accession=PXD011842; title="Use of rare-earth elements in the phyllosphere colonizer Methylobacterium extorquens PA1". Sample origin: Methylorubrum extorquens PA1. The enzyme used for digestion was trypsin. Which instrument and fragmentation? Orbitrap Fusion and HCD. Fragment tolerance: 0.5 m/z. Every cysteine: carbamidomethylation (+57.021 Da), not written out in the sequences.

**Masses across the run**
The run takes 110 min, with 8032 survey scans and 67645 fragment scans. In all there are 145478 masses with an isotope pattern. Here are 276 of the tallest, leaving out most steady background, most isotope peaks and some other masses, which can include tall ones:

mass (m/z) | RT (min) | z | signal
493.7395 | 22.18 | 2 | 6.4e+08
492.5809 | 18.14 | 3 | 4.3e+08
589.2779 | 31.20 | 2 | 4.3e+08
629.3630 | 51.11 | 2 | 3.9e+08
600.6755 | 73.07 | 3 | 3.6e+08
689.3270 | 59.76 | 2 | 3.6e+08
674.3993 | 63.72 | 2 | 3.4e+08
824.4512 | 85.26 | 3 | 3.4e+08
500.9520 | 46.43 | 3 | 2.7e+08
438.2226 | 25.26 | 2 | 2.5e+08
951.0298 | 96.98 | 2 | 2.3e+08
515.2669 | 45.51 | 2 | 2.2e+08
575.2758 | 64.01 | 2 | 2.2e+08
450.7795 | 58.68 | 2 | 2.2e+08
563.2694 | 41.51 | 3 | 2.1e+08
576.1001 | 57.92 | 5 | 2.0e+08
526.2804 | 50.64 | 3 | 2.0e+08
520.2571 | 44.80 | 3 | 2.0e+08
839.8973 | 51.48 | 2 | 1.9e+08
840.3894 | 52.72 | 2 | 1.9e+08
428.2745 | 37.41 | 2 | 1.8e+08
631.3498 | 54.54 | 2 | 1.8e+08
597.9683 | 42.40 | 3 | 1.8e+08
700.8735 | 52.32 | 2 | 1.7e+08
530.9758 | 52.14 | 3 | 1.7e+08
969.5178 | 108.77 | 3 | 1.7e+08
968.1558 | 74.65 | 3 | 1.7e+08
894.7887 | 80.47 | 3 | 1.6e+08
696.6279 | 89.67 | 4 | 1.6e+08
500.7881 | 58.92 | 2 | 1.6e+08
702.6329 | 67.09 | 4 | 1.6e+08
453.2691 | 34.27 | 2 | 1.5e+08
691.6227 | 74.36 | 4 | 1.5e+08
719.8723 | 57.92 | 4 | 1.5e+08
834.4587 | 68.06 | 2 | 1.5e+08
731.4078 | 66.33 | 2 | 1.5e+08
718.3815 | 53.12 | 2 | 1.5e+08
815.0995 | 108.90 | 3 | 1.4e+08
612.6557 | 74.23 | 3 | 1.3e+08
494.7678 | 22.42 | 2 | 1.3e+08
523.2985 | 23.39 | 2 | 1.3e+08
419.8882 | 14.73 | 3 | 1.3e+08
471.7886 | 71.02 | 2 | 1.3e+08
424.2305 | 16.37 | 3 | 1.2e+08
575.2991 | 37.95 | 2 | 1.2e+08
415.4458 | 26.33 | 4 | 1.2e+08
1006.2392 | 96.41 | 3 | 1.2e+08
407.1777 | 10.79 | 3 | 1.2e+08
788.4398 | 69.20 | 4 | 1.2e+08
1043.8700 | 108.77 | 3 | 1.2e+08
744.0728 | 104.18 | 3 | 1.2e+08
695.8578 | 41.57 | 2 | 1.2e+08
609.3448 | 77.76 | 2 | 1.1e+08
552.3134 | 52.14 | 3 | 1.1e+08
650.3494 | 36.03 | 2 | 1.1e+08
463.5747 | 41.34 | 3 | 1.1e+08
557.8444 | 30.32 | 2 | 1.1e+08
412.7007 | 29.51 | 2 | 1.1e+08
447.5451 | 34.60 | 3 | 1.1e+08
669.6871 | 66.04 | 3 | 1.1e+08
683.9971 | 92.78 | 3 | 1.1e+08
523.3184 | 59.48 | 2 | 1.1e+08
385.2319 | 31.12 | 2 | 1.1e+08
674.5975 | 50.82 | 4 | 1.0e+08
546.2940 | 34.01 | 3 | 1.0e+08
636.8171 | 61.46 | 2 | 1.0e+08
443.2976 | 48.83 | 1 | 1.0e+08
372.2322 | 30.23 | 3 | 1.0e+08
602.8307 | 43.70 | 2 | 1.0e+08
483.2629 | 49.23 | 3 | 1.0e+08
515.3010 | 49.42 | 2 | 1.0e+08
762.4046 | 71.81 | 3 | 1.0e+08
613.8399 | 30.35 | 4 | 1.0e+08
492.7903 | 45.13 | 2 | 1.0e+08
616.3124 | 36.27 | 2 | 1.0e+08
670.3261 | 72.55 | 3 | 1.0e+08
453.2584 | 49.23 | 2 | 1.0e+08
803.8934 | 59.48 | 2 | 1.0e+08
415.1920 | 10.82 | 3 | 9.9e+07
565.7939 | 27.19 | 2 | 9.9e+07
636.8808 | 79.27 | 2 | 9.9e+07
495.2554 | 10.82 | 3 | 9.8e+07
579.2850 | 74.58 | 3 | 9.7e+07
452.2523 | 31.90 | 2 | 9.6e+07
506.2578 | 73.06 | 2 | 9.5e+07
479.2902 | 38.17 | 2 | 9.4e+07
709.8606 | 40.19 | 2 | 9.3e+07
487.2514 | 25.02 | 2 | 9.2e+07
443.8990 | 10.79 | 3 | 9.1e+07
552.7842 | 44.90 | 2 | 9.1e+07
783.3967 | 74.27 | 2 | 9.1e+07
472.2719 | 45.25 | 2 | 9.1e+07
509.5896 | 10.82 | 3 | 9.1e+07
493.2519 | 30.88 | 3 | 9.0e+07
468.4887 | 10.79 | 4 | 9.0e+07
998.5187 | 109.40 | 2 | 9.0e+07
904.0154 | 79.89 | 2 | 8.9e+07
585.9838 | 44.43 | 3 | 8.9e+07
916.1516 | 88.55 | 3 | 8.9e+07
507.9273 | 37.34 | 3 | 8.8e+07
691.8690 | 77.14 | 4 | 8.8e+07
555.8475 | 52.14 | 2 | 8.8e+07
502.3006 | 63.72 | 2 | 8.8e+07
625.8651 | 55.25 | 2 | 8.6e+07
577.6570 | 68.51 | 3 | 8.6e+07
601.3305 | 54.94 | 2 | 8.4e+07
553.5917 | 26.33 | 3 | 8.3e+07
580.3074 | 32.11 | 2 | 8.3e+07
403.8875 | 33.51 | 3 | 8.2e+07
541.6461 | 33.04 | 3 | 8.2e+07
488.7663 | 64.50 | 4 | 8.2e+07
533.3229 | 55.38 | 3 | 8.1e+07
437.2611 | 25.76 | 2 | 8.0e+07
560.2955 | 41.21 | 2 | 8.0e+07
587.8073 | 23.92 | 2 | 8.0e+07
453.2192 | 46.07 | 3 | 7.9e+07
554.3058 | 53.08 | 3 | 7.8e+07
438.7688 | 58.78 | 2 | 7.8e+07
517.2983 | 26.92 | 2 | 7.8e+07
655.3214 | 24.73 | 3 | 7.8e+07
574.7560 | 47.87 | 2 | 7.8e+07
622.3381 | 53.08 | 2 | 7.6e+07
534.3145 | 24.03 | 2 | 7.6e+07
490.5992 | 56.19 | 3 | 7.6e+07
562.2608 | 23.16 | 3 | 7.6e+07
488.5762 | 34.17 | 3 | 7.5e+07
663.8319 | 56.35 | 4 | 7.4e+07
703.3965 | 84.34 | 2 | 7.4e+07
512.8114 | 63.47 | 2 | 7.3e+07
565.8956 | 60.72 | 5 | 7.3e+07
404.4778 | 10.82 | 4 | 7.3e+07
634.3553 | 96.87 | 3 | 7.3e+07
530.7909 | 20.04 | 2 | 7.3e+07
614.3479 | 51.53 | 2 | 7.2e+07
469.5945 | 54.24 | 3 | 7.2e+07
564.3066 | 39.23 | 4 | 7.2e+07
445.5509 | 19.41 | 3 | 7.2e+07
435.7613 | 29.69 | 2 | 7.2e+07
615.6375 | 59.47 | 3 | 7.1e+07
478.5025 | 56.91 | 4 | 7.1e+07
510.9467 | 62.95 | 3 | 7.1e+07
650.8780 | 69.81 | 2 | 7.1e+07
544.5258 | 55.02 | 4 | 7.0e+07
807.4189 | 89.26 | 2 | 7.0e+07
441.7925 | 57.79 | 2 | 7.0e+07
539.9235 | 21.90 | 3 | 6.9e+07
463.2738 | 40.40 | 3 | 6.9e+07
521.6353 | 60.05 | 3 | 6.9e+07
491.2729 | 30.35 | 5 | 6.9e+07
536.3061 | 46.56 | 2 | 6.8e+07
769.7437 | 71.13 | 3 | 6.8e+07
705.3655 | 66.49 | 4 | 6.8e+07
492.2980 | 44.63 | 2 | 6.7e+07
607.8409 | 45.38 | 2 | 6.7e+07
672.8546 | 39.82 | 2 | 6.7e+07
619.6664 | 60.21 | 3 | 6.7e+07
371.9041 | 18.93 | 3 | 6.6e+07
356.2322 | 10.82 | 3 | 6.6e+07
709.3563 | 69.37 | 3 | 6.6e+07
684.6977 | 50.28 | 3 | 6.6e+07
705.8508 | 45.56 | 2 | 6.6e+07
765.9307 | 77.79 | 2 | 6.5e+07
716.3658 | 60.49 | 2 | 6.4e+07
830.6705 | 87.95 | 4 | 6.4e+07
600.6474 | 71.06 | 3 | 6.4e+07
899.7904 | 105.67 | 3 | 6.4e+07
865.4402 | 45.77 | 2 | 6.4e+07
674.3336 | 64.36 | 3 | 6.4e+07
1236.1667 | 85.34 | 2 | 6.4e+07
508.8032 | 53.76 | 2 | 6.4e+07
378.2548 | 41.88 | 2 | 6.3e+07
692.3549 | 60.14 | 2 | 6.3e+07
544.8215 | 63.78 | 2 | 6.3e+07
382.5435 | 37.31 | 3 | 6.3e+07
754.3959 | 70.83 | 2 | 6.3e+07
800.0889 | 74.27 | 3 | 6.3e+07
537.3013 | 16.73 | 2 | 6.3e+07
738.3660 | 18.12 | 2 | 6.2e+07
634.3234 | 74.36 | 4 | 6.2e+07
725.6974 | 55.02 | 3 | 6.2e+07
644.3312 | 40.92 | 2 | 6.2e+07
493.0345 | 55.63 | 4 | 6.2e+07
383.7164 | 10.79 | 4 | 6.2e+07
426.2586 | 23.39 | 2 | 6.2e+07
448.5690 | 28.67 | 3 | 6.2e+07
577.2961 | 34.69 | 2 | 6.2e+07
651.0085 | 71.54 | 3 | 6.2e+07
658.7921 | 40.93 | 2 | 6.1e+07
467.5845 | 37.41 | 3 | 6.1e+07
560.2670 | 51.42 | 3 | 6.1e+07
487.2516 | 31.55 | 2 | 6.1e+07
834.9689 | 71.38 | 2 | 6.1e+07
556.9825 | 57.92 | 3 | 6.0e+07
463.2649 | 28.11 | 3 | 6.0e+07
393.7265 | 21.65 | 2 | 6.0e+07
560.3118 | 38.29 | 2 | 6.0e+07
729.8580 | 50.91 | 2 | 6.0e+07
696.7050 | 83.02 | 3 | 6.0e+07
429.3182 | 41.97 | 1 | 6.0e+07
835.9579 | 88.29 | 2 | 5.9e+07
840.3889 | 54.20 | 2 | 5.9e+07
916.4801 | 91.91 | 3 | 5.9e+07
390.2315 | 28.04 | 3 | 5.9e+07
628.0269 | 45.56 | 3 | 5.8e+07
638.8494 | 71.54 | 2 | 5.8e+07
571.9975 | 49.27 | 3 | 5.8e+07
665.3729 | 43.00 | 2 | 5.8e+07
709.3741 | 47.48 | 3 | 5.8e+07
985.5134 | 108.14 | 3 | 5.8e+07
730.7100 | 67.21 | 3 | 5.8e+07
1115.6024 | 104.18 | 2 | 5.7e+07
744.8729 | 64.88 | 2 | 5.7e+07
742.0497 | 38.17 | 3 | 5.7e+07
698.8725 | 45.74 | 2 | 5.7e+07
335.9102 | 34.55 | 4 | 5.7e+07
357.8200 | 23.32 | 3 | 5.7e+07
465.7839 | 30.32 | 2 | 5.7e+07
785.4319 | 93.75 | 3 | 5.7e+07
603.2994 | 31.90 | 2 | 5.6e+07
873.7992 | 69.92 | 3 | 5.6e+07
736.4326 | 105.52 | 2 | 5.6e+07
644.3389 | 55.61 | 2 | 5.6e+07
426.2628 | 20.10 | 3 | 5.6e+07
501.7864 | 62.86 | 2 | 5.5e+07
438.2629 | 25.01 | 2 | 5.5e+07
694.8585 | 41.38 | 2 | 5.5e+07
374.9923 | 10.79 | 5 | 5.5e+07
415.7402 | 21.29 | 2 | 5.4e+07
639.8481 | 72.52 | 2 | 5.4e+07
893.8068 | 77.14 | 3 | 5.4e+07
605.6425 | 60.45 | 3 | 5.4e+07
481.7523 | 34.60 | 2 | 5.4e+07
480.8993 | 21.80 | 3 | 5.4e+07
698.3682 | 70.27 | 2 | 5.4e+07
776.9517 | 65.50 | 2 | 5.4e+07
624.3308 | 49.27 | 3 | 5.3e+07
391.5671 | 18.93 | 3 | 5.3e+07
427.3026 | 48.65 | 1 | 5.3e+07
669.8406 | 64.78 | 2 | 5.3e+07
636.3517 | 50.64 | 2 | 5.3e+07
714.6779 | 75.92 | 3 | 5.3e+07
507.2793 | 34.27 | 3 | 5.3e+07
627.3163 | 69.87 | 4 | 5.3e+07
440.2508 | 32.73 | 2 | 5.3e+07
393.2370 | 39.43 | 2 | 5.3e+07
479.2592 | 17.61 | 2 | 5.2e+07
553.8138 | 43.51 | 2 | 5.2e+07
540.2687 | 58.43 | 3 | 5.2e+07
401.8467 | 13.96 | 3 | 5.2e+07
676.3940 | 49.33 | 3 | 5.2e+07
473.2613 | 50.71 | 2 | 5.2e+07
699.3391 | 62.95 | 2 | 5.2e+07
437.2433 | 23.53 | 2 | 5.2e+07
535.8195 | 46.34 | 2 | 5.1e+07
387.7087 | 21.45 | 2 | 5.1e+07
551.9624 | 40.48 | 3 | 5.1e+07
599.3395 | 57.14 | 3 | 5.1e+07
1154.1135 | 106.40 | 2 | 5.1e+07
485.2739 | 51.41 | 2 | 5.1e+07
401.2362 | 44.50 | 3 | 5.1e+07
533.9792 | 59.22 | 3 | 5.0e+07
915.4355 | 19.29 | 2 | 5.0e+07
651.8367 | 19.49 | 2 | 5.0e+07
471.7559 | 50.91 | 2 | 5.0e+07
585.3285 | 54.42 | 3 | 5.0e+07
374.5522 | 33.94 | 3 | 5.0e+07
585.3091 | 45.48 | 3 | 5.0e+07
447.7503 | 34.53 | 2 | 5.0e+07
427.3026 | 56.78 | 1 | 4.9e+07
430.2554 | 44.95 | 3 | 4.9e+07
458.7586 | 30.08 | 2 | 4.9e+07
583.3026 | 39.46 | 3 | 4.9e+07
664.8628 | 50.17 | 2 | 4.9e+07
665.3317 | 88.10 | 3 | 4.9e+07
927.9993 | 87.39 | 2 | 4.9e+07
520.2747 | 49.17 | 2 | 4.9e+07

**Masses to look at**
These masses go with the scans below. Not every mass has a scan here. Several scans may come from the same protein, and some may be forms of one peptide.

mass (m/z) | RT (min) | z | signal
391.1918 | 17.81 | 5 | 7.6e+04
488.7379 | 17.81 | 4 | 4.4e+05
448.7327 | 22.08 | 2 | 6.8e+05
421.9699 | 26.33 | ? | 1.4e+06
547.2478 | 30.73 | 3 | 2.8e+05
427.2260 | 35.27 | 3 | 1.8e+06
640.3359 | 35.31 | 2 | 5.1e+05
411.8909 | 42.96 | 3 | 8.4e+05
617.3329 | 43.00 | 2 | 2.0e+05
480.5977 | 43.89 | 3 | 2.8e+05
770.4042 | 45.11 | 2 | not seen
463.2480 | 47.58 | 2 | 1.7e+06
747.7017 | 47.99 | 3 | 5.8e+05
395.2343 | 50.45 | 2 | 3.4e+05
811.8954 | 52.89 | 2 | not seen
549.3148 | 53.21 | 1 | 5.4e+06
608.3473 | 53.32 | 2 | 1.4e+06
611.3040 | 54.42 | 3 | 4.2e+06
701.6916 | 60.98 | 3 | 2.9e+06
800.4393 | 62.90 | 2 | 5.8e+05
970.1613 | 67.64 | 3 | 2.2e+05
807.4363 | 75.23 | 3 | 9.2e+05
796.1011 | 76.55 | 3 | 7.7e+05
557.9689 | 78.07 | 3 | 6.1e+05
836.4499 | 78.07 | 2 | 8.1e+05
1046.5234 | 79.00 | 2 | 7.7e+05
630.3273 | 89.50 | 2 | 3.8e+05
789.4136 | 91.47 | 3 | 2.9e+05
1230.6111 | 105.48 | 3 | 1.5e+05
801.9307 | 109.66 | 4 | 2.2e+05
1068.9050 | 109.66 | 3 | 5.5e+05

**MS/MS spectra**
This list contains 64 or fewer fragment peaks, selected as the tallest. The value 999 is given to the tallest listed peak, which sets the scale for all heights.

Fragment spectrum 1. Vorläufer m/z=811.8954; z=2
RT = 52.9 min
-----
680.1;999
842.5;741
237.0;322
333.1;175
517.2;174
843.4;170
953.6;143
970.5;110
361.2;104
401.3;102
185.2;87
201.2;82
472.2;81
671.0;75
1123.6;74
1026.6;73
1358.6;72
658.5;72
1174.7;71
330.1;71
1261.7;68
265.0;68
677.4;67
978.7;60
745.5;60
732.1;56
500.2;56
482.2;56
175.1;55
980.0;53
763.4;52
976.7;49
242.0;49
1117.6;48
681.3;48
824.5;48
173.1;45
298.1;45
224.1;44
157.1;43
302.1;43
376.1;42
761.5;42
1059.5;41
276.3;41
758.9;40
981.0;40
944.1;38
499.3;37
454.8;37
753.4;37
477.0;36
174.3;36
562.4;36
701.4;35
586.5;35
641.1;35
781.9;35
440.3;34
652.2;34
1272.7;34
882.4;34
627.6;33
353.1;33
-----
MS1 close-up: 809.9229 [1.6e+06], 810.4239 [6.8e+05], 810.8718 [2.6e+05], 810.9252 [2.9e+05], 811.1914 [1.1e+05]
ID: TYPSGFQPSPIDGTR (99%)
Protein: PhnA-like protein (KEC54_14140, A0AAX3W9R5, Methylorubrum extorquens)
Peak annotations:
* 157.1 = y1-18
* 175.1 = y1
* 237.0 = a2
* 265.0 = b2
* 276.3 = y2
* 333.1 = y3
* 658.5 = y6
* 680.1 = y13^2+
* 745.5 = y7
* 753.4 = a7
* 761.5 = y14^2+
* 763.4 = b7-18
* 824.5 = y8-18
* 842.5 = y8
* 843.4 = y8 13C
* 953.6 = y9-17
* 970.5 = y9
* 1117.6 = y10
* 1174.7 = y11
* 1261.7 = y12
* 1272.7 = b12-18
* 1358.6 = y13

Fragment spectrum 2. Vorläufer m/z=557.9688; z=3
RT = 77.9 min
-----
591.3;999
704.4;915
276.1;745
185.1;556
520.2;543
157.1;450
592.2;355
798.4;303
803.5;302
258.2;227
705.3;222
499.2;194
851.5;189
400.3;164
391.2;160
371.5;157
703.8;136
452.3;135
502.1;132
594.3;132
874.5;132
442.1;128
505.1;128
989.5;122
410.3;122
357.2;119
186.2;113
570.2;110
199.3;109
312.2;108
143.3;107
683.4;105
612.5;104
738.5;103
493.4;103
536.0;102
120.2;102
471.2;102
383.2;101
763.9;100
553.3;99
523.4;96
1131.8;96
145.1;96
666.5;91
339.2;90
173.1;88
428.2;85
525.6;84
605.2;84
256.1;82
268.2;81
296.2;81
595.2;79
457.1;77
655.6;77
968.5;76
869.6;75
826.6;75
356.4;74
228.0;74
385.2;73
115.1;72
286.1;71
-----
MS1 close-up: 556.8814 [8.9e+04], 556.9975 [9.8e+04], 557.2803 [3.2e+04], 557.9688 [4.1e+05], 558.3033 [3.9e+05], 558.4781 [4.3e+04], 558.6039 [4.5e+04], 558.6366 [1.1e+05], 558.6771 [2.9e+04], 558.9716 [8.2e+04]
ID: ALATLAAADAVLAEDTR (99%)
Protein: Ribosomal RNA small subunit methyltransferase I (rmsL, A0A2N9AZ64, Methylorubrum extorquens)
Peak annotations:
* 157.1 = a2 or y1-18
* 185.1 = b2
* 256.1 = b3
* 258.2 = y2-18
* 276.1 = y2
* 296.2 = y5^2+
* 339.2 = b4-18
* 357.2 = b4
* 391.2 = y3
* 452.3 = b5-18
* 520.2 = y4
* 523.4 = b6-18
* 591.3 = y5
* 592.2 = y5 13C
* 612.5 = b7
* 683.4 = b8
* 704.4 = y6
* 705.3 = y6 13C
* 798.4 = b9
* 803.5 = y7
* 851.5 = b10-18
* 869.6 = b10
* 874.5 = y8
* 968.5 = b11
* 989.5 = y9

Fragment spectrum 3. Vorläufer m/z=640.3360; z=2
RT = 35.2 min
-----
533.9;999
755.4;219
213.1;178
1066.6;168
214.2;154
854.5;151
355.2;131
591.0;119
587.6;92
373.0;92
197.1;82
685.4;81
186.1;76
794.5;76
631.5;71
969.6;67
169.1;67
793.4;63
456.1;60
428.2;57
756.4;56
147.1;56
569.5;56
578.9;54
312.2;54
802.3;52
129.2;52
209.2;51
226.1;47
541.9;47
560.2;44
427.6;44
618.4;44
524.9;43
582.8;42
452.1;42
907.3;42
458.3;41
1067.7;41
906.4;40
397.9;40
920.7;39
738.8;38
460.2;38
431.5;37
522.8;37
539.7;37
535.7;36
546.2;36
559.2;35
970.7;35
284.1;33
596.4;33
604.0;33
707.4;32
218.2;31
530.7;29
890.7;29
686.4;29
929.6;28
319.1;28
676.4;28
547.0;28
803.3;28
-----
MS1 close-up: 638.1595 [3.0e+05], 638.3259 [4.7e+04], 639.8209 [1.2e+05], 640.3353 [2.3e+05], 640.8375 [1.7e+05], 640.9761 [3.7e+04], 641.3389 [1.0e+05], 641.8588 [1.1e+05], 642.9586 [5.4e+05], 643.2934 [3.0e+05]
ID: VNPDVDALTHAK (99%)
Protein: Diaminopimelate decarboxylase (lysA, A0A1S1NZ40, Methylorubrum extorquens)
Peak annotations:
* 129.2 = y1-18
* 147.1 = y1
* 186.1 = a2
* 197.1 = b2-17
* 214.2 = b2
* 218.2 = y2
* 355.2 = y3
* 533.9 = y10^2+
* 569.5 = y5
* 591.0 = y11^2+
* 755.4 = y7
* 756.4 = y7 13C
* 854.5 = y8
* 969.6 = y9
* 970.7 = y9 13C
* 1066.6 = y10
* 1067.7 = y10 13C

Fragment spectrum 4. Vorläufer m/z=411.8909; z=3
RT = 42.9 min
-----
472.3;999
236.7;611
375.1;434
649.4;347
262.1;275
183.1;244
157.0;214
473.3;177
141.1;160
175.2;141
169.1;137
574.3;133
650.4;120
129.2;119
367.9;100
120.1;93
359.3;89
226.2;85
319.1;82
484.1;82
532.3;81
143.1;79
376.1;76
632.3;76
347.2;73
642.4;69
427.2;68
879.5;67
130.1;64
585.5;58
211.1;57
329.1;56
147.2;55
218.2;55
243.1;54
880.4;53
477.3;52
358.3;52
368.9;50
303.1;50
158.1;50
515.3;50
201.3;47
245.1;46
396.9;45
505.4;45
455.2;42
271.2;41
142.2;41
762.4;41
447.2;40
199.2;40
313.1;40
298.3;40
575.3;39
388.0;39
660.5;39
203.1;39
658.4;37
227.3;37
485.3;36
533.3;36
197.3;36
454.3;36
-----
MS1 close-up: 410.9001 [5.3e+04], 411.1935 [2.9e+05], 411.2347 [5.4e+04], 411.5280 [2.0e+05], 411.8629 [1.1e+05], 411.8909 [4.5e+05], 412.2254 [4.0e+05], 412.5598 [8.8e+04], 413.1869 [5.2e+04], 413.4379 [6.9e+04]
ID: SDNKFGIPISR (99%)
Protein: Diaminopimelate decarboxylase (lysA, A0A1S1NZ40, Methylorubrum extorquens)
Peak annotations:
* 120.1 = immonium F
* 157.0 = y1-18
* 175.2 = y1
* 203.1 = b2
* 236.7 = y4^2+
* 262.1 = y2
* 375.1 = y3
* 376.1 = y3 13C
* 427.2 = b4-18
* 454.3 = y4-18
* 472.3 = y4
* 473.3 = y4 13C
* 574.3 = y10^2+ or b5-18
* 585.5 = y5
* 642.4 = y6
* 649.4 = b6
* 650.4 = b6 13C
* 762.4 = b7

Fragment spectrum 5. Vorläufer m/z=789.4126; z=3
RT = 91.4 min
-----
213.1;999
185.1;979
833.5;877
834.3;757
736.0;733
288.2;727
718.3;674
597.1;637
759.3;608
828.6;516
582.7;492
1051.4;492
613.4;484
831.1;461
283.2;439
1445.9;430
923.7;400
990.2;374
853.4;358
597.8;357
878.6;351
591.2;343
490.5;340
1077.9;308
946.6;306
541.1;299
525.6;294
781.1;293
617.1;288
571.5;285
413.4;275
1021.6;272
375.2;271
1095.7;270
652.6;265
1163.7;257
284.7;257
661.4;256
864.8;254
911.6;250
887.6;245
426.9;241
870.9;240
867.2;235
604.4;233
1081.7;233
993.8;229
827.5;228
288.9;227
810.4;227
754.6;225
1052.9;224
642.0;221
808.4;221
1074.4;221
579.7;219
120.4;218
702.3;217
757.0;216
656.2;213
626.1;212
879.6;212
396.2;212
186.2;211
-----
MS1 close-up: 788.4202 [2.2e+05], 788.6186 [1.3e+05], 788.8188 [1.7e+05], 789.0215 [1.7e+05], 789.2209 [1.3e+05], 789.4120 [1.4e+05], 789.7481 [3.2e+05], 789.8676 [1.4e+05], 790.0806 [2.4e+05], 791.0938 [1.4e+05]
ID: VLLTDATHAAGLEGALDDLSDLR (99%)
Protein: AMP-binding protein (KEC54_18830, A0AAX3WAI3, Methylorubrum extorquens)
Peak annotations:
* 185.1 = a2
* 213.1 = b2
* 288.2 = y2
* 490.5 = y4
* 525.6 = b11^2+
* 582.7 = b12^2+
* 613.4 = b6
* 718.3 = y6
* 833.5 = y7
* 946.6 = y8
* 993.8 = b10
* 1074.4 = y10
* 1077.9 = y21^2+
* 1163.7 = b12

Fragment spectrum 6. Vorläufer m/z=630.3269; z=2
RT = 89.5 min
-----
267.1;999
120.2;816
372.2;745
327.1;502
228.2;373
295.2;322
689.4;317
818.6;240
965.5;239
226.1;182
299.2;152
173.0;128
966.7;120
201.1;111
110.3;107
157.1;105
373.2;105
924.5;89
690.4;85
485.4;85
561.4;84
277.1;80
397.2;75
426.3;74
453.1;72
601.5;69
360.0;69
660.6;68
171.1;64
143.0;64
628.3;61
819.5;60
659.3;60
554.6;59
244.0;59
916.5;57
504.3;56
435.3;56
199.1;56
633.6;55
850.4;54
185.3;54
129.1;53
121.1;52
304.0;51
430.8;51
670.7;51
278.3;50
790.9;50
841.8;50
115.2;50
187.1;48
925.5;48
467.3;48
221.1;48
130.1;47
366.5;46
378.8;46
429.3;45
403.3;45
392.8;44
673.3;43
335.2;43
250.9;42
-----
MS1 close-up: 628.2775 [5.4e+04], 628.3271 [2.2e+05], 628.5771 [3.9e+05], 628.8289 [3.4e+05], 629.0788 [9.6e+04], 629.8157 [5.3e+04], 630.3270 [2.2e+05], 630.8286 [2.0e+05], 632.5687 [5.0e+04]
ID: FFFEGFLPQK (99%)
Protein: Ribosomal RNA small subunit methyltransferase I (rmsL, A0A2N9AZ64, Methylorubrum extorquens)
Peak annotations:
* 129.1 = y1-18
* 267.1 = a2
* 277.1 = b2-18
* 295.2 = b2
* 372.2 = y3
* 373.2 = y3 13C
* 467.3 = y4-18
* 485.4 = y4
* 628.3 = b5
* 689.4 = y6
* 690.4 = y6 13C
* 818.6 = y7
* 819.5 = y7 13C
* 965.5 = y8

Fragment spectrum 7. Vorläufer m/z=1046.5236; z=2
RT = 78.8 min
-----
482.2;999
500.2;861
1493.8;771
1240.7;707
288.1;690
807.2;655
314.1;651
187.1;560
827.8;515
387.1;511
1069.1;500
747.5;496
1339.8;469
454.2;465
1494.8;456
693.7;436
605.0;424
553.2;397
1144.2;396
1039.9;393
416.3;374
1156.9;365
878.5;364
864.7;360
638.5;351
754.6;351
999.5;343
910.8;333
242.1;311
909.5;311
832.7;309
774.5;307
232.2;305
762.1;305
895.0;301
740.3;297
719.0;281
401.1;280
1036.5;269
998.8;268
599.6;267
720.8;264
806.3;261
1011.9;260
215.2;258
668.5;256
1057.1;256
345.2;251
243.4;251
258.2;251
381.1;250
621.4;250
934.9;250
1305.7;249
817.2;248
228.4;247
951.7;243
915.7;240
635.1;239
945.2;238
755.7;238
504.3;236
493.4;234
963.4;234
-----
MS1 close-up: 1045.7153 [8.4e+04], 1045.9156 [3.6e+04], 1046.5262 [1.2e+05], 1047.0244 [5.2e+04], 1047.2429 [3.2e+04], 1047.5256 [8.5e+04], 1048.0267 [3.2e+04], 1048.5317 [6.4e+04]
ID: LTADVVGPVCESGDYLALGR (99%)
Protein: Diaminopimelate decarboxylase (lysA, A0A1S1NZ40, Methylorubrum extorquens)
Peak annotations:
* 187.1 = a2
* 215.2 = b2
* 232.2 = y2
* 258.2 = a3
* 345.2 = y3
* 401.1 = b4
* 416.3 = y4
* 482.2 = b5-18
* 500.2 = b5
* 599.6 = b6
* 638.5 = b7-18
* 719.0 = y13^2+
* 747.5 = y14^2+
* 864.7 = y8
* 951.7 = y9
* 1240.7 = y11
* 1339.8 = y12
* 1493.8 = y14
* 1494.8 = y14 13C

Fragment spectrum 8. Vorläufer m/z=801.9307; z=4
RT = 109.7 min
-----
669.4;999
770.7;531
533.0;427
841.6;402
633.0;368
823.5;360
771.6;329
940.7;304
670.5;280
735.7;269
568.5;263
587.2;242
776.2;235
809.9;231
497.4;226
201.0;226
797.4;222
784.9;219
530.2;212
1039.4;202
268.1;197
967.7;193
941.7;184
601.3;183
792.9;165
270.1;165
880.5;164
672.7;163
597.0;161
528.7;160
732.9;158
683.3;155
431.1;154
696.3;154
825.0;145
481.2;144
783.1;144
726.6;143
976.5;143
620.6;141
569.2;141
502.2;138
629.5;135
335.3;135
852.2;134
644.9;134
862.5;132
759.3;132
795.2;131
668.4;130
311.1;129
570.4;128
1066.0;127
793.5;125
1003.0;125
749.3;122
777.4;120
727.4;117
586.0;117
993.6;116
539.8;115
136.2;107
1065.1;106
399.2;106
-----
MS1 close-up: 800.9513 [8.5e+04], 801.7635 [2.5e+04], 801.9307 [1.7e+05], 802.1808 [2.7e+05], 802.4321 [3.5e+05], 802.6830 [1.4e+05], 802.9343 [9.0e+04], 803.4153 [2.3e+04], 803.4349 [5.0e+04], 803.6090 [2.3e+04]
ID: SPATFTAFGLAAEAESLAPGLYVVATPIGNLR (90%)
Protein: Ribosomal RNA small subunit methyltransferase I (rmsL, A0A2N9AZ64, Methylorubrum extorquens)
Peak annotations:
* 136.2 = immonium Y
* 533.0 = b11^2+
* 633.0 = b13^2+
* 669.4 = y6
* 670.5 = y6 13C
* 735.7 = y14^2+
* 770.7 = y7
* 771.6 = y7 13C
* 823.5 = b8
* 841.6 = y8
* 880.5 = b9
* 940.7 = y9
* 941.7 = y9 13C
* 993.6 = b10

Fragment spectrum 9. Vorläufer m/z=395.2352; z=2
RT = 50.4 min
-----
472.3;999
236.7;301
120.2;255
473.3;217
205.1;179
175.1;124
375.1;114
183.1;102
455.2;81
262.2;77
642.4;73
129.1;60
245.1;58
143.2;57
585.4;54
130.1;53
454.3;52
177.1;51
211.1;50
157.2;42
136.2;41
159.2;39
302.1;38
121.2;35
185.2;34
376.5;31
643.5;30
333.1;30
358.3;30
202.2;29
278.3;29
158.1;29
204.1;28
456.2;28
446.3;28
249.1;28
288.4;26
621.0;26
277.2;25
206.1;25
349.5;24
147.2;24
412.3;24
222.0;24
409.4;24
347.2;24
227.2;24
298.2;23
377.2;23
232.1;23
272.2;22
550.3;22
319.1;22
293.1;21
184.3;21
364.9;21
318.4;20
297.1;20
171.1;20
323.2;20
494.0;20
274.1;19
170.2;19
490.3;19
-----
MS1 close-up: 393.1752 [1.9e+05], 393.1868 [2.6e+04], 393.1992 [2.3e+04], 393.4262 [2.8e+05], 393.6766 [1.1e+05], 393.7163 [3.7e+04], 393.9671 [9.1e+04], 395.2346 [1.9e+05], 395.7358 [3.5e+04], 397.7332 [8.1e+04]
Compared with scan 4, the neutral mass is about 444.20 Da lighter. Shared peaks include that scan's y1, y2, y3, y4, y4^2+, y5 and y6. Moved by the same mass: that scan's b6 to 205.1 (b2 here).
ID: FGIPISR (99%)
Protein: Diaminopimelate decarboxylase (lysA, A0A1S1NZ40, Methylorubrum extorquens)
Peak annotations:
* 175.1 = y1
* 177.1 = a2
* 205.1 = b2
* 236.7 = y4^2+
* 262.2 = y2
* 375.1 = y3
* 454.3 = y4-18
* 455.2 = y4-17
* 456.2 = y4-17 13C
* 472.3 = y4
* 473.3 = y4 13C
* 585.4 = y5
* 642.4 = y6
* 643.5 = y6 13C

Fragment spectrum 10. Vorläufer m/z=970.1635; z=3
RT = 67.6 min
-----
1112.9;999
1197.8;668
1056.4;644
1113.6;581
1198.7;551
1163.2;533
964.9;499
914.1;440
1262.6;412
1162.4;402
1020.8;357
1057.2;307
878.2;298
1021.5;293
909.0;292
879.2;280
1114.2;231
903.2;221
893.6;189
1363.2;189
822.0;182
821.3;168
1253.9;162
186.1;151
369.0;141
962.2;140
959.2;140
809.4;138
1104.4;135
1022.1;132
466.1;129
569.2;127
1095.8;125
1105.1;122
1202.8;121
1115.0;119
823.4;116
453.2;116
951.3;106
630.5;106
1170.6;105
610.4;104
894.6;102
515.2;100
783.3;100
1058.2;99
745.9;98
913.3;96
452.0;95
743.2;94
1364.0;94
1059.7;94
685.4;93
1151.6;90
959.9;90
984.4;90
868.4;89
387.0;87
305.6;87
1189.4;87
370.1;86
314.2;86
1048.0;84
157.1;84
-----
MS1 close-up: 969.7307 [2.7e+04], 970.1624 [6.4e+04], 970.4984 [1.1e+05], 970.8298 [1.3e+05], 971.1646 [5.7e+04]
ID: ANSNQAVLATLAHQGAGMDIVSEGELRR (90%)
Protein: Diaminopimelate decarboxylase (lysA, A0A1S1NZ40, Methylorubrum extorquens)
Peak annotations:
* 157.1 = y1-18
* 186.1 = b2
* 314.2 = y2-17
* 387.0 = b4
* 515.2 = b5
* 569.2 = b6-17
* 630.5 = y5
* 685.4 = b7
* 809.4 = y15^2+
* 868.4 = b18^2+
* 878.2 = y16^2+
* 913.3 = y17^2+
* 1020.8 = y19^2+
* 1056.4 = y20^2+
* 1112.9 = y21^2+
* 1162.4 = y22^2+
* 1197.8 = y23^2+

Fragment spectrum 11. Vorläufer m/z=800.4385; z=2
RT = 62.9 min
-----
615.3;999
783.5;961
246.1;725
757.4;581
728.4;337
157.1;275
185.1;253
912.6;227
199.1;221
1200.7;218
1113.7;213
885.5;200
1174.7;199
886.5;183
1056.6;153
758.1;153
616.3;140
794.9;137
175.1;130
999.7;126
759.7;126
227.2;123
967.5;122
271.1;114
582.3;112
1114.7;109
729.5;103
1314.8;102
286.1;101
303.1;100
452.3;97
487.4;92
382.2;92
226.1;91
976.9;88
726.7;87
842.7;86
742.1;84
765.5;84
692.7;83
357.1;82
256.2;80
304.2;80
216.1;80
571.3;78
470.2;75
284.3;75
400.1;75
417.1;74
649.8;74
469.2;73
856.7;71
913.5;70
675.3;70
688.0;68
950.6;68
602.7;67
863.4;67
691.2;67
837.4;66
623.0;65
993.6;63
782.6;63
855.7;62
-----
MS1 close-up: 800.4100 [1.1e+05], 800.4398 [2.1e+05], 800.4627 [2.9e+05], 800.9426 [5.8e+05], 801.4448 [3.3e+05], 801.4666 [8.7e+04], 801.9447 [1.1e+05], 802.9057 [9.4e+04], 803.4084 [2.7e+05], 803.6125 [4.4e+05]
ID: AITNSGGSLALPTIER (99%)
Protein: a variant or close relative of AMP-binding protein (KEC54_18830, A0AAX3WAI3, Methylorubrum extorquens)
Peak annotations:
* 157.1 = a2 or y1-18
* 175.1 = y1
* 185.1 = b2
* 286.1 = b3
* 304.2 = y2
* 382.2 = b4-18
* 469.2 = b5-18
* 470.2 = b5-17
* 615.3 = y5
* 616.3 = y5 13C
* 728.4 = y6
* 729.5 = y6 13C
* 782.6 = y7-17
* 783.5 = b9-18
* 912.6 = y8
* 913.5 = y8 13C
* 967.5 = b11-18
* 999.7 = y9
* 1056.6 = y10
* 1113.7 = y11
* 1114.7 = y11 13C
* 1200.7 = y12
* 1314.8 = y13

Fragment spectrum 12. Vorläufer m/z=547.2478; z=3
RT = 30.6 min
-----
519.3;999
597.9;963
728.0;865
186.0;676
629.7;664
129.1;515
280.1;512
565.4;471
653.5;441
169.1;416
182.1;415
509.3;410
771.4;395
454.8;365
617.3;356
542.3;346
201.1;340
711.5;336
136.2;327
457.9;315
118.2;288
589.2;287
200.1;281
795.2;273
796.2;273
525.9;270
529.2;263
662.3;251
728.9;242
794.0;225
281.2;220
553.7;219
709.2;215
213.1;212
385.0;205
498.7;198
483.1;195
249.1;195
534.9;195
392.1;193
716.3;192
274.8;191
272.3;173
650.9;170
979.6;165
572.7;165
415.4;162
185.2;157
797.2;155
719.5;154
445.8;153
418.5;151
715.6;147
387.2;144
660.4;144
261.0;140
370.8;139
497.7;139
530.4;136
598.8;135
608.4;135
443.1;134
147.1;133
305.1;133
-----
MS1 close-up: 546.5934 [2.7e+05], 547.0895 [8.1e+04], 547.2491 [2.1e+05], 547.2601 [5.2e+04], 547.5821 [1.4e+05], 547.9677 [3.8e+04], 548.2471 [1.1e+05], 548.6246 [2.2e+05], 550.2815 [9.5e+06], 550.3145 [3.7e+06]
ID: GQMESGAAHYQTFGR (99%)
Protein: Uncharacterized protein (KEC54_26365, A0AAX3WGP2, Methylorubrum extorquens)
Peak annotations:
* 136.2 = immonium Y
* 186.0 = b2
* 454.8 = y7^2+
* 525.9 = y9^2+
* 597.9 = y11^2+
* 608.4 = y5
* 662.3 = y12^2+
* 728.0 = y13^2+
* 771.4 = y6
* 979.6 = y8

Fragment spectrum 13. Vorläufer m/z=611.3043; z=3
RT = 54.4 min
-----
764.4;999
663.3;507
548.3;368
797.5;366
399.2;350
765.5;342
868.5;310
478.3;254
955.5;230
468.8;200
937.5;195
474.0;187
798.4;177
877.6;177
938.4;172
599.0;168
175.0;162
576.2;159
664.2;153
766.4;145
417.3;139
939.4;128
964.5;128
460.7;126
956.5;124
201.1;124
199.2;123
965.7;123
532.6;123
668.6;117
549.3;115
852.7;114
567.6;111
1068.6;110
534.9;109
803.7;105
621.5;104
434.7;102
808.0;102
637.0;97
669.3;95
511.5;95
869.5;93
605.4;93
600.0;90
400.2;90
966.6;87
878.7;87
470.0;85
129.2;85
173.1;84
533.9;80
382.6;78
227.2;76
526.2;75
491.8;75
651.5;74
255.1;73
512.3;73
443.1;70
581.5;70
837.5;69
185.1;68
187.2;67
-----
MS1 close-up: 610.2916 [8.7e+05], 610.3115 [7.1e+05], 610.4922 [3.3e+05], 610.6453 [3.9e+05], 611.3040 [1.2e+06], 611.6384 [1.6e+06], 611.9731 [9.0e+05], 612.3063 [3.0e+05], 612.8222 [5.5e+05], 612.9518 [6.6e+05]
ID: GANRPTAEASLTDMLER (99%)
Protein: Uncharacterized protein (BK022_15125, A0A1S1P3Z5, Methylorubrum extorquens)
Peak annotations:
* 129.2 = b2
* 175.0 = y1
* 399.2 = b4 or b8^2+
* 417.3 = y3
* 434.7 = b9^2+
* 478.3 = b10^2+ or b5-18
* 534.9 = b11^2+
* 548.3 = y4
* 549.3 = y4 13C
* 605.4 = p-18^3+
* 651.5 = b7-17
* 663.3 = y5
* 664.2 = y5 13C
* 764.4 = y6
* 765.5 = y6 13C
* 797.5 = b8
* 798.4 = b8 13C
* 852.7 = y15^2+
* 868.5 = b9
* 869.5 = b9 13C
* 877.6 = y7
* 878.7 = y7 13C
* 937.5 = b10-18
* 955.5 = b10
* 956.5 = b10 13C
* 964.5 = y8
* 1068.6 = b11

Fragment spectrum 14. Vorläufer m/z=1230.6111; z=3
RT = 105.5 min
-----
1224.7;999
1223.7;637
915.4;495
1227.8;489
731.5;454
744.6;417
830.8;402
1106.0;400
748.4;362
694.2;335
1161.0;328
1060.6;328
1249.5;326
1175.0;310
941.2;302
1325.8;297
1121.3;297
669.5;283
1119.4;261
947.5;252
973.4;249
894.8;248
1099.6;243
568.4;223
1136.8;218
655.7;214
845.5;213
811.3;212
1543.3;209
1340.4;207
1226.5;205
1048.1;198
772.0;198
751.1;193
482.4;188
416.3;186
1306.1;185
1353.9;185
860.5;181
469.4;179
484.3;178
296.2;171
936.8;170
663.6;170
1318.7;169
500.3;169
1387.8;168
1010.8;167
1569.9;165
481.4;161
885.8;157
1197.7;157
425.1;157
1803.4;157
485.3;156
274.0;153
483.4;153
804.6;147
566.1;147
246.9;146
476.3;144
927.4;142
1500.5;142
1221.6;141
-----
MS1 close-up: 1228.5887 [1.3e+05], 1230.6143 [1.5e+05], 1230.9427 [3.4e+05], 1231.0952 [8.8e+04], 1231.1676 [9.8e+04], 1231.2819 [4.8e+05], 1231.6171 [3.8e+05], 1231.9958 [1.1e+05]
ID: TREEMAAALDANILCFNVESEPELAALSEVAVAR (90%)
Protein: Diaminopimelate decarboxylase (lysA, A0A1S1NZ40, Methylorubrum extorquens)
Peak annotations:
* 416.3 = y4
* 663.6 = y13^2+
* 694.2 = b13^2+
* 731.5 = y7
* 830.8 = b15^2+
* 860.5 = b8
* 885.8 = y17^2+
* 915.4 = y9
* 973.4 = b9
* 1010.8 = b18^2+
* 1099.6 = y11
* 1224.7 = p-18^3+
* 1325.8 = y13

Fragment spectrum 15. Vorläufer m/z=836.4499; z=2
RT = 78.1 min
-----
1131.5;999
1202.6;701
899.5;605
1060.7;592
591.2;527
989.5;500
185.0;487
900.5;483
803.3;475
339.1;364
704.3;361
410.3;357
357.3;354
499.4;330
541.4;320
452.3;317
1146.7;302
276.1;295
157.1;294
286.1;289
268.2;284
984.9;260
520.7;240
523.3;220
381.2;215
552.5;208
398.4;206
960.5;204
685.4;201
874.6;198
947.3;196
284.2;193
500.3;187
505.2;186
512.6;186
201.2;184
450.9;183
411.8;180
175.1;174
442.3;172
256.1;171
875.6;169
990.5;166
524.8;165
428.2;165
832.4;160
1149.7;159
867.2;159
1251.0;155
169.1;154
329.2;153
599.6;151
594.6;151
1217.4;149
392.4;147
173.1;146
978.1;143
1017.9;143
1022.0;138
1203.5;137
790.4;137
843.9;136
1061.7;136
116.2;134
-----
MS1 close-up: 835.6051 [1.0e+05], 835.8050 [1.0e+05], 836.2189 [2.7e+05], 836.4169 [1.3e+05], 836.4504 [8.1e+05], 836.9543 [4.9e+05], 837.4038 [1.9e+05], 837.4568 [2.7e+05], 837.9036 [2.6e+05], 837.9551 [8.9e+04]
The same neutral mass as scan 2, at another charge and at about the same time. Shared peaks include scan 2's b3, b4, y2, y5, y6, y7, y8 and y9.
ID: ALATLAAADAVLAEDTR (99%)
Protein: Ribosomal RNA small subunit methyltransferase I (rmsL, A0A2N9AZ64, Methylorubrum extorquens)
Peak annotations:
* 157.1 = a2 or y1-18
* 175.1 = y1
* 185.0 = b2
* 256.1 = b3
* 276.1 = y2
* 329.2 = a4
* 339.1 = b4-18
* 357.3 = b4
* 442.3 = a5
* 452.3 = b5-18
* 523.3 = b6-18
* 541.4 = b6
* 591.2 = y5
* 704.3 = y6
* 803.3 = y7
* 874.6 = y8
* 989.5 = y9
* 990.5 = y9 13C
* 1131.5 = y11
* 1202.6 = y12
* 1203.5 = y12 13C

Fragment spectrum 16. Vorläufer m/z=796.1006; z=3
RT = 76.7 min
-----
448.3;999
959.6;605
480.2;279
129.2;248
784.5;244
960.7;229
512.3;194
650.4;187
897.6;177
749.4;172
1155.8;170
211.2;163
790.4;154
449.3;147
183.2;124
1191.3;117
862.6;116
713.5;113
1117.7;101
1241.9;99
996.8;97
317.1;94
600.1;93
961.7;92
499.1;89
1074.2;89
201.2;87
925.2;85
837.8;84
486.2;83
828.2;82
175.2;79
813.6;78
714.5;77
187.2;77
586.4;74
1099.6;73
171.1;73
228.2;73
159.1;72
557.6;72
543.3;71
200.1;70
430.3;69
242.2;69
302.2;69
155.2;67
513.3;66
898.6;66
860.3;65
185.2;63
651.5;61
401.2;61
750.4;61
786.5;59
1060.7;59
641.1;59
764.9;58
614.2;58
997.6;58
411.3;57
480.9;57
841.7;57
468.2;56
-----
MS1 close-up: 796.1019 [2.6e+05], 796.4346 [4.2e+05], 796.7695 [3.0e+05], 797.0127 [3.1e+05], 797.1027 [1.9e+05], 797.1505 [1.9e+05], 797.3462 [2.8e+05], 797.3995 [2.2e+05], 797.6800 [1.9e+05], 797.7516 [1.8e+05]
ID: LKAGETLALVSDAGTPLVSDPGFK (99%)
Protein: Ribosomal RNA small subunit methyltransferase I (rmsL, A0A2N9AZ64, Methylorubrum extorquens)
Peak annotations:
* 129.2 = y1-18
* 242.2 = b2
* 430.3 = y4-18
* 448.3 = y4
* 449.3 = y4 13C
* 499.1 = b10^2+
* 600.1 = b12^2+
* 650.4 = y6
* 651.5 = y6 13C
* 713.5 = b7
* 749.4 = y7
* 750.4 = y7 13C
* 784.5 = b8
* 790.4 = p-18^3+
* 837.8 = y17^2+
* 862.6 = y8
* 897.6 = b9
* 898.6 = b9 13C
* 959.6 = y9
* 960.7 = y9 13C
* 996.8 = b10
* 997.6 = b10 13C
* 1060.7 = y10
* 1099.6 = y11-18
* 1117.7 = y11

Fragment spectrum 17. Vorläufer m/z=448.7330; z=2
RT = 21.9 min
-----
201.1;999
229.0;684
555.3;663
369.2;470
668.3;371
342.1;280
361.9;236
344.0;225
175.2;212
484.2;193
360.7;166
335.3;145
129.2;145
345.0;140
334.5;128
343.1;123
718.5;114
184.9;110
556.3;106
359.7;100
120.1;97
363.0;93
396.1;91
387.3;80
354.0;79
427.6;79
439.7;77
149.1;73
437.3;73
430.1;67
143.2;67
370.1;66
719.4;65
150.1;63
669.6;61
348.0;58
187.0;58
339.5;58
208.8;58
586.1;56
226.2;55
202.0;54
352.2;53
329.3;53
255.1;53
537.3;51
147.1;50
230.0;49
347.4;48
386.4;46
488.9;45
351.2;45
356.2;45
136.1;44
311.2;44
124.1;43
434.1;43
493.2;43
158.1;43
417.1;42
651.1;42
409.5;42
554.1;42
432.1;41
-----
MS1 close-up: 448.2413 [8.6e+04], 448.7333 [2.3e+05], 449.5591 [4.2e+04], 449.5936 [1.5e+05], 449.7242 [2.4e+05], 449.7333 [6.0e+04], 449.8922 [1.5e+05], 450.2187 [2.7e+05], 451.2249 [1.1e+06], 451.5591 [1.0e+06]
ID: DLLADGHR (99%)
Protein: Diaminopimelate decarboxylase (lysA, A0A1S1NZ40, Methylorubrum extorquens)
Peak annotations:
* 158.1 = y1-17
* 175.2 = y1
* 201.1 = a2
* 229.0 = b2
* 342.1 = b3
* 351.2 = y3-18
* 352.2 = y3-17
* 369.2 = y3
* 370.1 = y3 13C
* 484.2 = y4
* 537.3 = y5-18
* 555.3 = y5
* 556.3 = y5 13C
* 668.3 = y6

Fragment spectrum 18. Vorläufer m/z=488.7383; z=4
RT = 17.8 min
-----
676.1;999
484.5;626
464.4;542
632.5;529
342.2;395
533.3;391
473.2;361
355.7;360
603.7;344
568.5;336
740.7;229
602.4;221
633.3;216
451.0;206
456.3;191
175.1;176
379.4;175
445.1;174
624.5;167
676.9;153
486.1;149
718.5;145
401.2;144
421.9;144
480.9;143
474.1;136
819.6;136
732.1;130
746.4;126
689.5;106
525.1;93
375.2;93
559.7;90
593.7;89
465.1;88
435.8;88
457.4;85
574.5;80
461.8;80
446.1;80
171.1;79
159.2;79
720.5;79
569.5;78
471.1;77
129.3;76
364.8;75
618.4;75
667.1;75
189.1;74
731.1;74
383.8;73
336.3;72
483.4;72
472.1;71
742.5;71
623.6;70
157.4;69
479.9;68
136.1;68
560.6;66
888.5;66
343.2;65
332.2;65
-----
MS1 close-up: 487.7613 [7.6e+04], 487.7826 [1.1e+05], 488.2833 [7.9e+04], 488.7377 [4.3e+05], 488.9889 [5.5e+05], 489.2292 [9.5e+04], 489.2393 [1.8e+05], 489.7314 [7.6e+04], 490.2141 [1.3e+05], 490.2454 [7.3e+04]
ID: RGQMESGAAHYQTFGRR (99%)
Protein: Uncharacterized protein (KEC54_26365, A0AAX3WGP2, Methylorubrum extorquens)
Peak annotations:
* 136.1 = immonium Y
* 175.1 = y1
* 342.2 = b3
* 355.7 = y8^3+
* 379.4 = y9^3+
* 421.9 = y11^3+
* 435.8 = b9-18^2+
* 451.0 = y12^3+
* 464.4 = y7^2+
* 473.2 = b4
* 474.1 = b4 13C
* 484.5 = p-18^4+
* 568.5 = y9^2+
* 602.4 = b5
* 603.7 = y10^2+
* 618.4 = y5-18
* 632.5 = y11^2+
* 676.1 = y12^2+
* 689.5 = b6
* 740.7 = y13^2+
* 746.4 = b7 or y6-18
* 888.5 = b9

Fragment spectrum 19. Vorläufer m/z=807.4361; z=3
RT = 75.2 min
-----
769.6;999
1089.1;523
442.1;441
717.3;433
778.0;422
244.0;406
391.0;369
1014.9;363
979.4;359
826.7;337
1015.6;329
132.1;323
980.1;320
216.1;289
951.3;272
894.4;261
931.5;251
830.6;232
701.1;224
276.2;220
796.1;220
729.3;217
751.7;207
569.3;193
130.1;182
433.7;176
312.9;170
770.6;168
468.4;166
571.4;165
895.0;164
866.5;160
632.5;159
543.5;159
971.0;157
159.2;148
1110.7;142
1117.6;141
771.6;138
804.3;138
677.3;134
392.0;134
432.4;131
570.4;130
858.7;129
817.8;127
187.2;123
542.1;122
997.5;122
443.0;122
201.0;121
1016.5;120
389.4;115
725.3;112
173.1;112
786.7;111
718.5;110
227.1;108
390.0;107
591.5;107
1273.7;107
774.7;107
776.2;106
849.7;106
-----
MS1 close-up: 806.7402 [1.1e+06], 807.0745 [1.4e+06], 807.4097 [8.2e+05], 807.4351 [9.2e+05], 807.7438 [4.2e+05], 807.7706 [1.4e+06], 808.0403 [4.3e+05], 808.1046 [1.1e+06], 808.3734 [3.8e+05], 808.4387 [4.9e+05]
ID: TVAIRLDPPPEGGGETLFQPIGR (99%)
Protein: Uncharacterized protein (BK022_15125, A0A1S1P3Z5, Methylorubrum extorquens)
Peak annotations:
* 173.1 = a2 or y3^2+
* 201.0 = b2
* 244.0 = a3
* 433.7 = b8^2+
* 442.1 = y4
* 443.0 = y4 13C
* 717.3 = y6
* 718.5 = y6 13C
* 729.3 = y14^2+
* 769.6 = b7
* 770.6 = b7 13C
* 778.0 = y15^2+
* 796.1 = b16^2+
* 826.7 = y16^2+
* 830.6 = y7
* 866.5 = b8
* 931.5 = y8
* 1110.7 = y21^2+
* 1117.6 = y10

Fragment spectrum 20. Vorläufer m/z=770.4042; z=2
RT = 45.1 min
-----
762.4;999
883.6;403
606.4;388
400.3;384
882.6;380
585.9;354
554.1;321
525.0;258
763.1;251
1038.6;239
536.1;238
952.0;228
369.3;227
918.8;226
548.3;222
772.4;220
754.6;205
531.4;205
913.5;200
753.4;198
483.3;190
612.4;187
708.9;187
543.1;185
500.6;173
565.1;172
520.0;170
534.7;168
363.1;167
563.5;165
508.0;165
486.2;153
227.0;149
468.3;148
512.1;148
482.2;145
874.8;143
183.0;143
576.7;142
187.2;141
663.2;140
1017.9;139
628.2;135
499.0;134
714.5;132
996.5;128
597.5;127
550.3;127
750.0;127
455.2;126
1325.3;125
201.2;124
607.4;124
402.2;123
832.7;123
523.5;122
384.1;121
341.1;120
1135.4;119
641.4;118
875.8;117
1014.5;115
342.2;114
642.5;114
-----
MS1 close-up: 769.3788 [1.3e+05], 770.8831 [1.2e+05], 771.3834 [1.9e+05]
ID: not identified

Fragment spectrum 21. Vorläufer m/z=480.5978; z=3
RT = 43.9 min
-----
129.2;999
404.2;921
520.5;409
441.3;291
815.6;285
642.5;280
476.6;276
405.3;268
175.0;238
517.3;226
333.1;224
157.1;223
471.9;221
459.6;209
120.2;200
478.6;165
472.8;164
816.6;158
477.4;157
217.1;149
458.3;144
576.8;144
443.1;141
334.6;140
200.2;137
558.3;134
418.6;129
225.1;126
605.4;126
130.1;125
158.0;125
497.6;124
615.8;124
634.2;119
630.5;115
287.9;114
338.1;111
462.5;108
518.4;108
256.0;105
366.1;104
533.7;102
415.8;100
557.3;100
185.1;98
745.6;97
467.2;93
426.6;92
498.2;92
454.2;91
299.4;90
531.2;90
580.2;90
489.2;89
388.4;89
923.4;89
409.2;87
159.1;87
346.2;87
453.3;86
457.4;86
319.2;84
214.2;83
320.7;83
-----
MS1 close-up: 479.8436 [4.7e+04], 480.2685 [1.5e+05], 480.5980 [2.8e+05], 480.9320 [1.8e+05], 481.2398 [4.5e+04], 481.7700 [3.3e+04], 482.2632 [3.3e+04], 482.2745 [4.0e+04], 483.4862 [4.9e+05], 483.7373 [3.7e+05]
ID: GVMLSHANLIAGTR (99%)
Protein: AMP-binding protein (KEC54_18830, A0AAX3WAI3, Methylorubrum extorquens)
Peak annotations:
* 129.2 = a2
* 157.1 = b2
* 175.0 = y1
* 333.1 = y3
* 404.2 = y4
* 405.3 = y4 13C
* 517.3 = y5
* 520.5 = y10^2+
* 576.8 = y11^2+
* 642.5 = y12^2+
* 923.4 = b9

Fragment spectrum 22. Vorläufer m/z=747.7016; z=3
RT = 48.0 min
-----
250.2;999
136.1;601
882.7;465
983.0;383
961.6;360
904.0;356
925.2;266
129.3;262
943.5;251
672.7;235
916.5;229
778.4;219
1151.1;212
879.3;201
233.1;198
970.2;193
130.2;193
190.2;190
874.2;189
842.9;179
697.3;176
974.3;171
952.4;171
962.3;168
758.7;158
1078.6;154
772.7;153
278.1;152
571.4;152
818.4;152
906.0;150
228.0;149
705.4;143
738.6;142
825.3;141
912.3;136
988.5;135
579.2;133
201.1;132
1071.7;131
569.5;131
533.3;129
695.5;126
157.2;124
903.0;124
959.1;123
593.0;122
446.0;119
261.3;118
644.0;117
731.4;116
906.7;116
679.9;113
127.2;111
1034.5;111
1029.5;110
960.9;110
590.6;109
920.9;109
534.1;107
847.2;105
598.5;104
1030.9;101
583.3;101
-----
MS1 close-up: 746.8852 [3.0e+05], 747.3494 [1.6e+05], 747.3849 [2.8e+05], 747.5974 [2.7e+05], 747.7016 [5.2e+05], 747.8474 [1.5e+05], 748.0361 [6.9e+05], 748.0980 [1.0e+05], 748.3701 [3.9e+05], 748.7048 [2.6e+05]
ID: unknown

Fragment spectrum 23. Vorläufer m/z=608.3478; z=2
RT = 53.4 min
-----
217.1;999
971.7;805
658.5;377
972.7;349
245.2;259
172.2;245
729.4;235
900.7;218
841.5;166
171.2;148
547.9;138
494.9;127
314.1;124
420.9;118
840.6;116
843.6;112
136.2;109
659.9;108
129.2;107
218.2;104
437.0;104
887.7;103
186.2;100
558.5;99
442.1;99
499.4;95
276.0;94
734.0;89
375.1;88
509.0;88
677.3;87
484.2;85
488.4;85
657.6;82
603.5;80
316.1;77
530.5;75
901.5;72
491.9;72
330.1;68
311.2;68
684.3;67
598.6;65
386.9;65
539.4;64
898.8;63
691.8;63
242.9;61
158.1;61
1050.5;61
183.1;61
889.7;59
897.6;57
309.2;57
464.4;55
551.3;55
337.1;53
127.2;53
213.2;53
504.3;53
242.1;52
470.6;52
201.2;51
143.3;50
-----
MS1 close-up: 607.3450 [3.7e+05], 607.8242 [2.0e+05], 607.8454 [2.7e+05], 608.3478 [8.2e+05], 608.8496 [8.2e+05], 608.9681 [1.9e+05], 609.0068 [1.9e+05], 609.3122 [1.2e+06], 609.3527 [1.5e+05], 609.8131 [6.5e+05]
ID: MIAGNAGILVTR (99%)
Protein: Diaminopimelate decarboxylase (lysA, A0A1S1NZ40, Methylorubrum extorquens)
Peak annotations:
* 158.1 = y1-17
* 217.1 = a2
* 245.2 = b2
* 316.1 = b3
* 488.4 = y4
* 658.5 = y6
* 729.4 = y7
* 841.5 = b9
* 843.6 = y8
* 900.7 = y9
* 971.7 = y10
* 972.7 = y10 13C

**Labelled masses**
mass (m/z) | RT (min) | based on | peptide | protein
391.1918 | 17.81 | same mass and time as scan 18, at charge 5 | RGQMESGAAHYQTFGRR | Uncharacterized protein (A0AAX3WGP2)
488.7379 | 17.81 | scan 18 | RGQMESGAAHYQTFGRR | Uncharacterized protein (A0AAX3WGP2)
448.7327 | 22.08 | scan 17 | DLLADGHR | lysA
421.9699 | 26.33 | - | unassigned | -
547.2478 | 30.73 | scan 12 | GQMESGAAHYQTFGR | Uncharacterized protein (A0AAX3WGP2)
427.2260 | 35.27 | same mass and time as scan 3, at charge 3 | VNPDVDALTHAK | lysA
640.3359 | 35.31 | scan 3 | VNPDVDALTHAK | lysA
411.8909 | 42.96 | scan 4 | SDNKFGIPISR | lysA
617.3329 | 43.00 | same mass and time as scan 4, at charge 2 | SDNKFGIPISR | lysA
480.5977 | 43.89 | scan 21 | GVMLSHANLIAGTR | AMP-binding protein (A0AAX3WAI3)
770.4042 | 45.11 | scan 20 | unassigned | -
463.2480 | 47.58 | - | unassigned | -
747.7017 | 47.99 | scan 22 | unassigned | -
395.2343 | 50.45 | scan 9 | FGIPISR | lysA
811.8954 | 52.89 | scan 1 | TYPSGFQPSPIDGTR | PhnA-like protein (A0AAX3W9R5)
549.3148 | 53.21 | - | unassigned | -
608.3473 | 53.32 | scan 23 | MIAGNAGILVTR | lysA
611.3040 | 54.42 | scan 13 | GANRPTAEASLTDMLER | Uncharacterized protein (A0A1S1P3Z5)
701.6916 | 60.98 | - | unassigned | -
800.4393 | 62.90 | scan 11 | AITNSGGSLALPTIER | a variant or close relative of AMP-binding protein (A0AAX3WAI3)
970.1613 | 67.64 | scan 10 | ANSNQAVLATLAHQGAGMDIVSEGELRR | lysA
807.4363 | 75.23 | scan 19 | TVAIRLDPPPEGGGETLFQPIGR | Uncharacterized protein (A0A1S1P3Z5)
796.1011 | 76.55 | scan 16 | LKAGETLALVSDAGTPLVSDPGFK | rmsL
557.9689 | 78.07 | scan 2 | ALATLAAADAVLAEDTR | rmsL
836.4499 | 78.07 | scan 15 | ALATLAAADAVLAEDTR | rmsL
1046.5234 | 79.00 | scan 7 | LTADVVGPVCESGDYLALGR | lysA
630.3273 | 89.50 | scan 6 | FFFEGFLPQK | rmsL
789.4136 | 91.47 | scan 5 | VLLTDATHAAGLEGALDDLSDLR | AMP-binding protein (A0AAX3WAI3)
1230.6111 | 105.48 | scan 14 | TREEMAAALDANILCFNVESEPELAALSEVAVAR | lysA
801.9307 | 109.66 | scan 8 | SPATFTAFGLAAEAESLAPGLYVVATPIGNLR | rmsL
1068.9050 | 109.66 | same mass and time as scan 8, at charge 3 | SPATFTAFGLAAEAESLAPGLYVVATPIGNLR | rmsL

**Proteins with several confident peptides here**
- Scans 2, 6, 8, 15 and 16: 4 peptides of Ribosomal RNA small subunit methyltransferase I (rmsL, A0A2N9AZ64, Methylorubrum extorquens). These scans cover residues 15-46, 52-68, 102-125 and 160-169 of its 316 residues.
- Scans 3, 4, 7, 9, 10, 14, 17 and 23: 8 peptides of Diaminopimelate decarboxylase (lysA, A0A1S1NZ40, Methylorubrum extorquens). These scans cover residues 61-88, 107-140, 150-161, 167-177, 223-230, 279-290 and 337-356 of its 422 residues.
- Scans 5, 11 and 21: 3 peptides of AMP-binding protein (KEC54_18830, A0AAX3WAI3, Methylorubrum extorquens) or of its close relatives.
- Scans 12 and 18: 2 peptides of Uncharacterized protein (KEC54_26365, A0AAX3WGP2, Methylorubrum extorquens). These scans cover residues 84-100 of its 107 residues.
- Scans 13 and 19: 2 peptides of Uncharacterized protein (BK022_15125, A0A1S1P3Z5, Methylorubrum extorquens). These scans cover residues 29-45 and 53-75 of its 113 residues.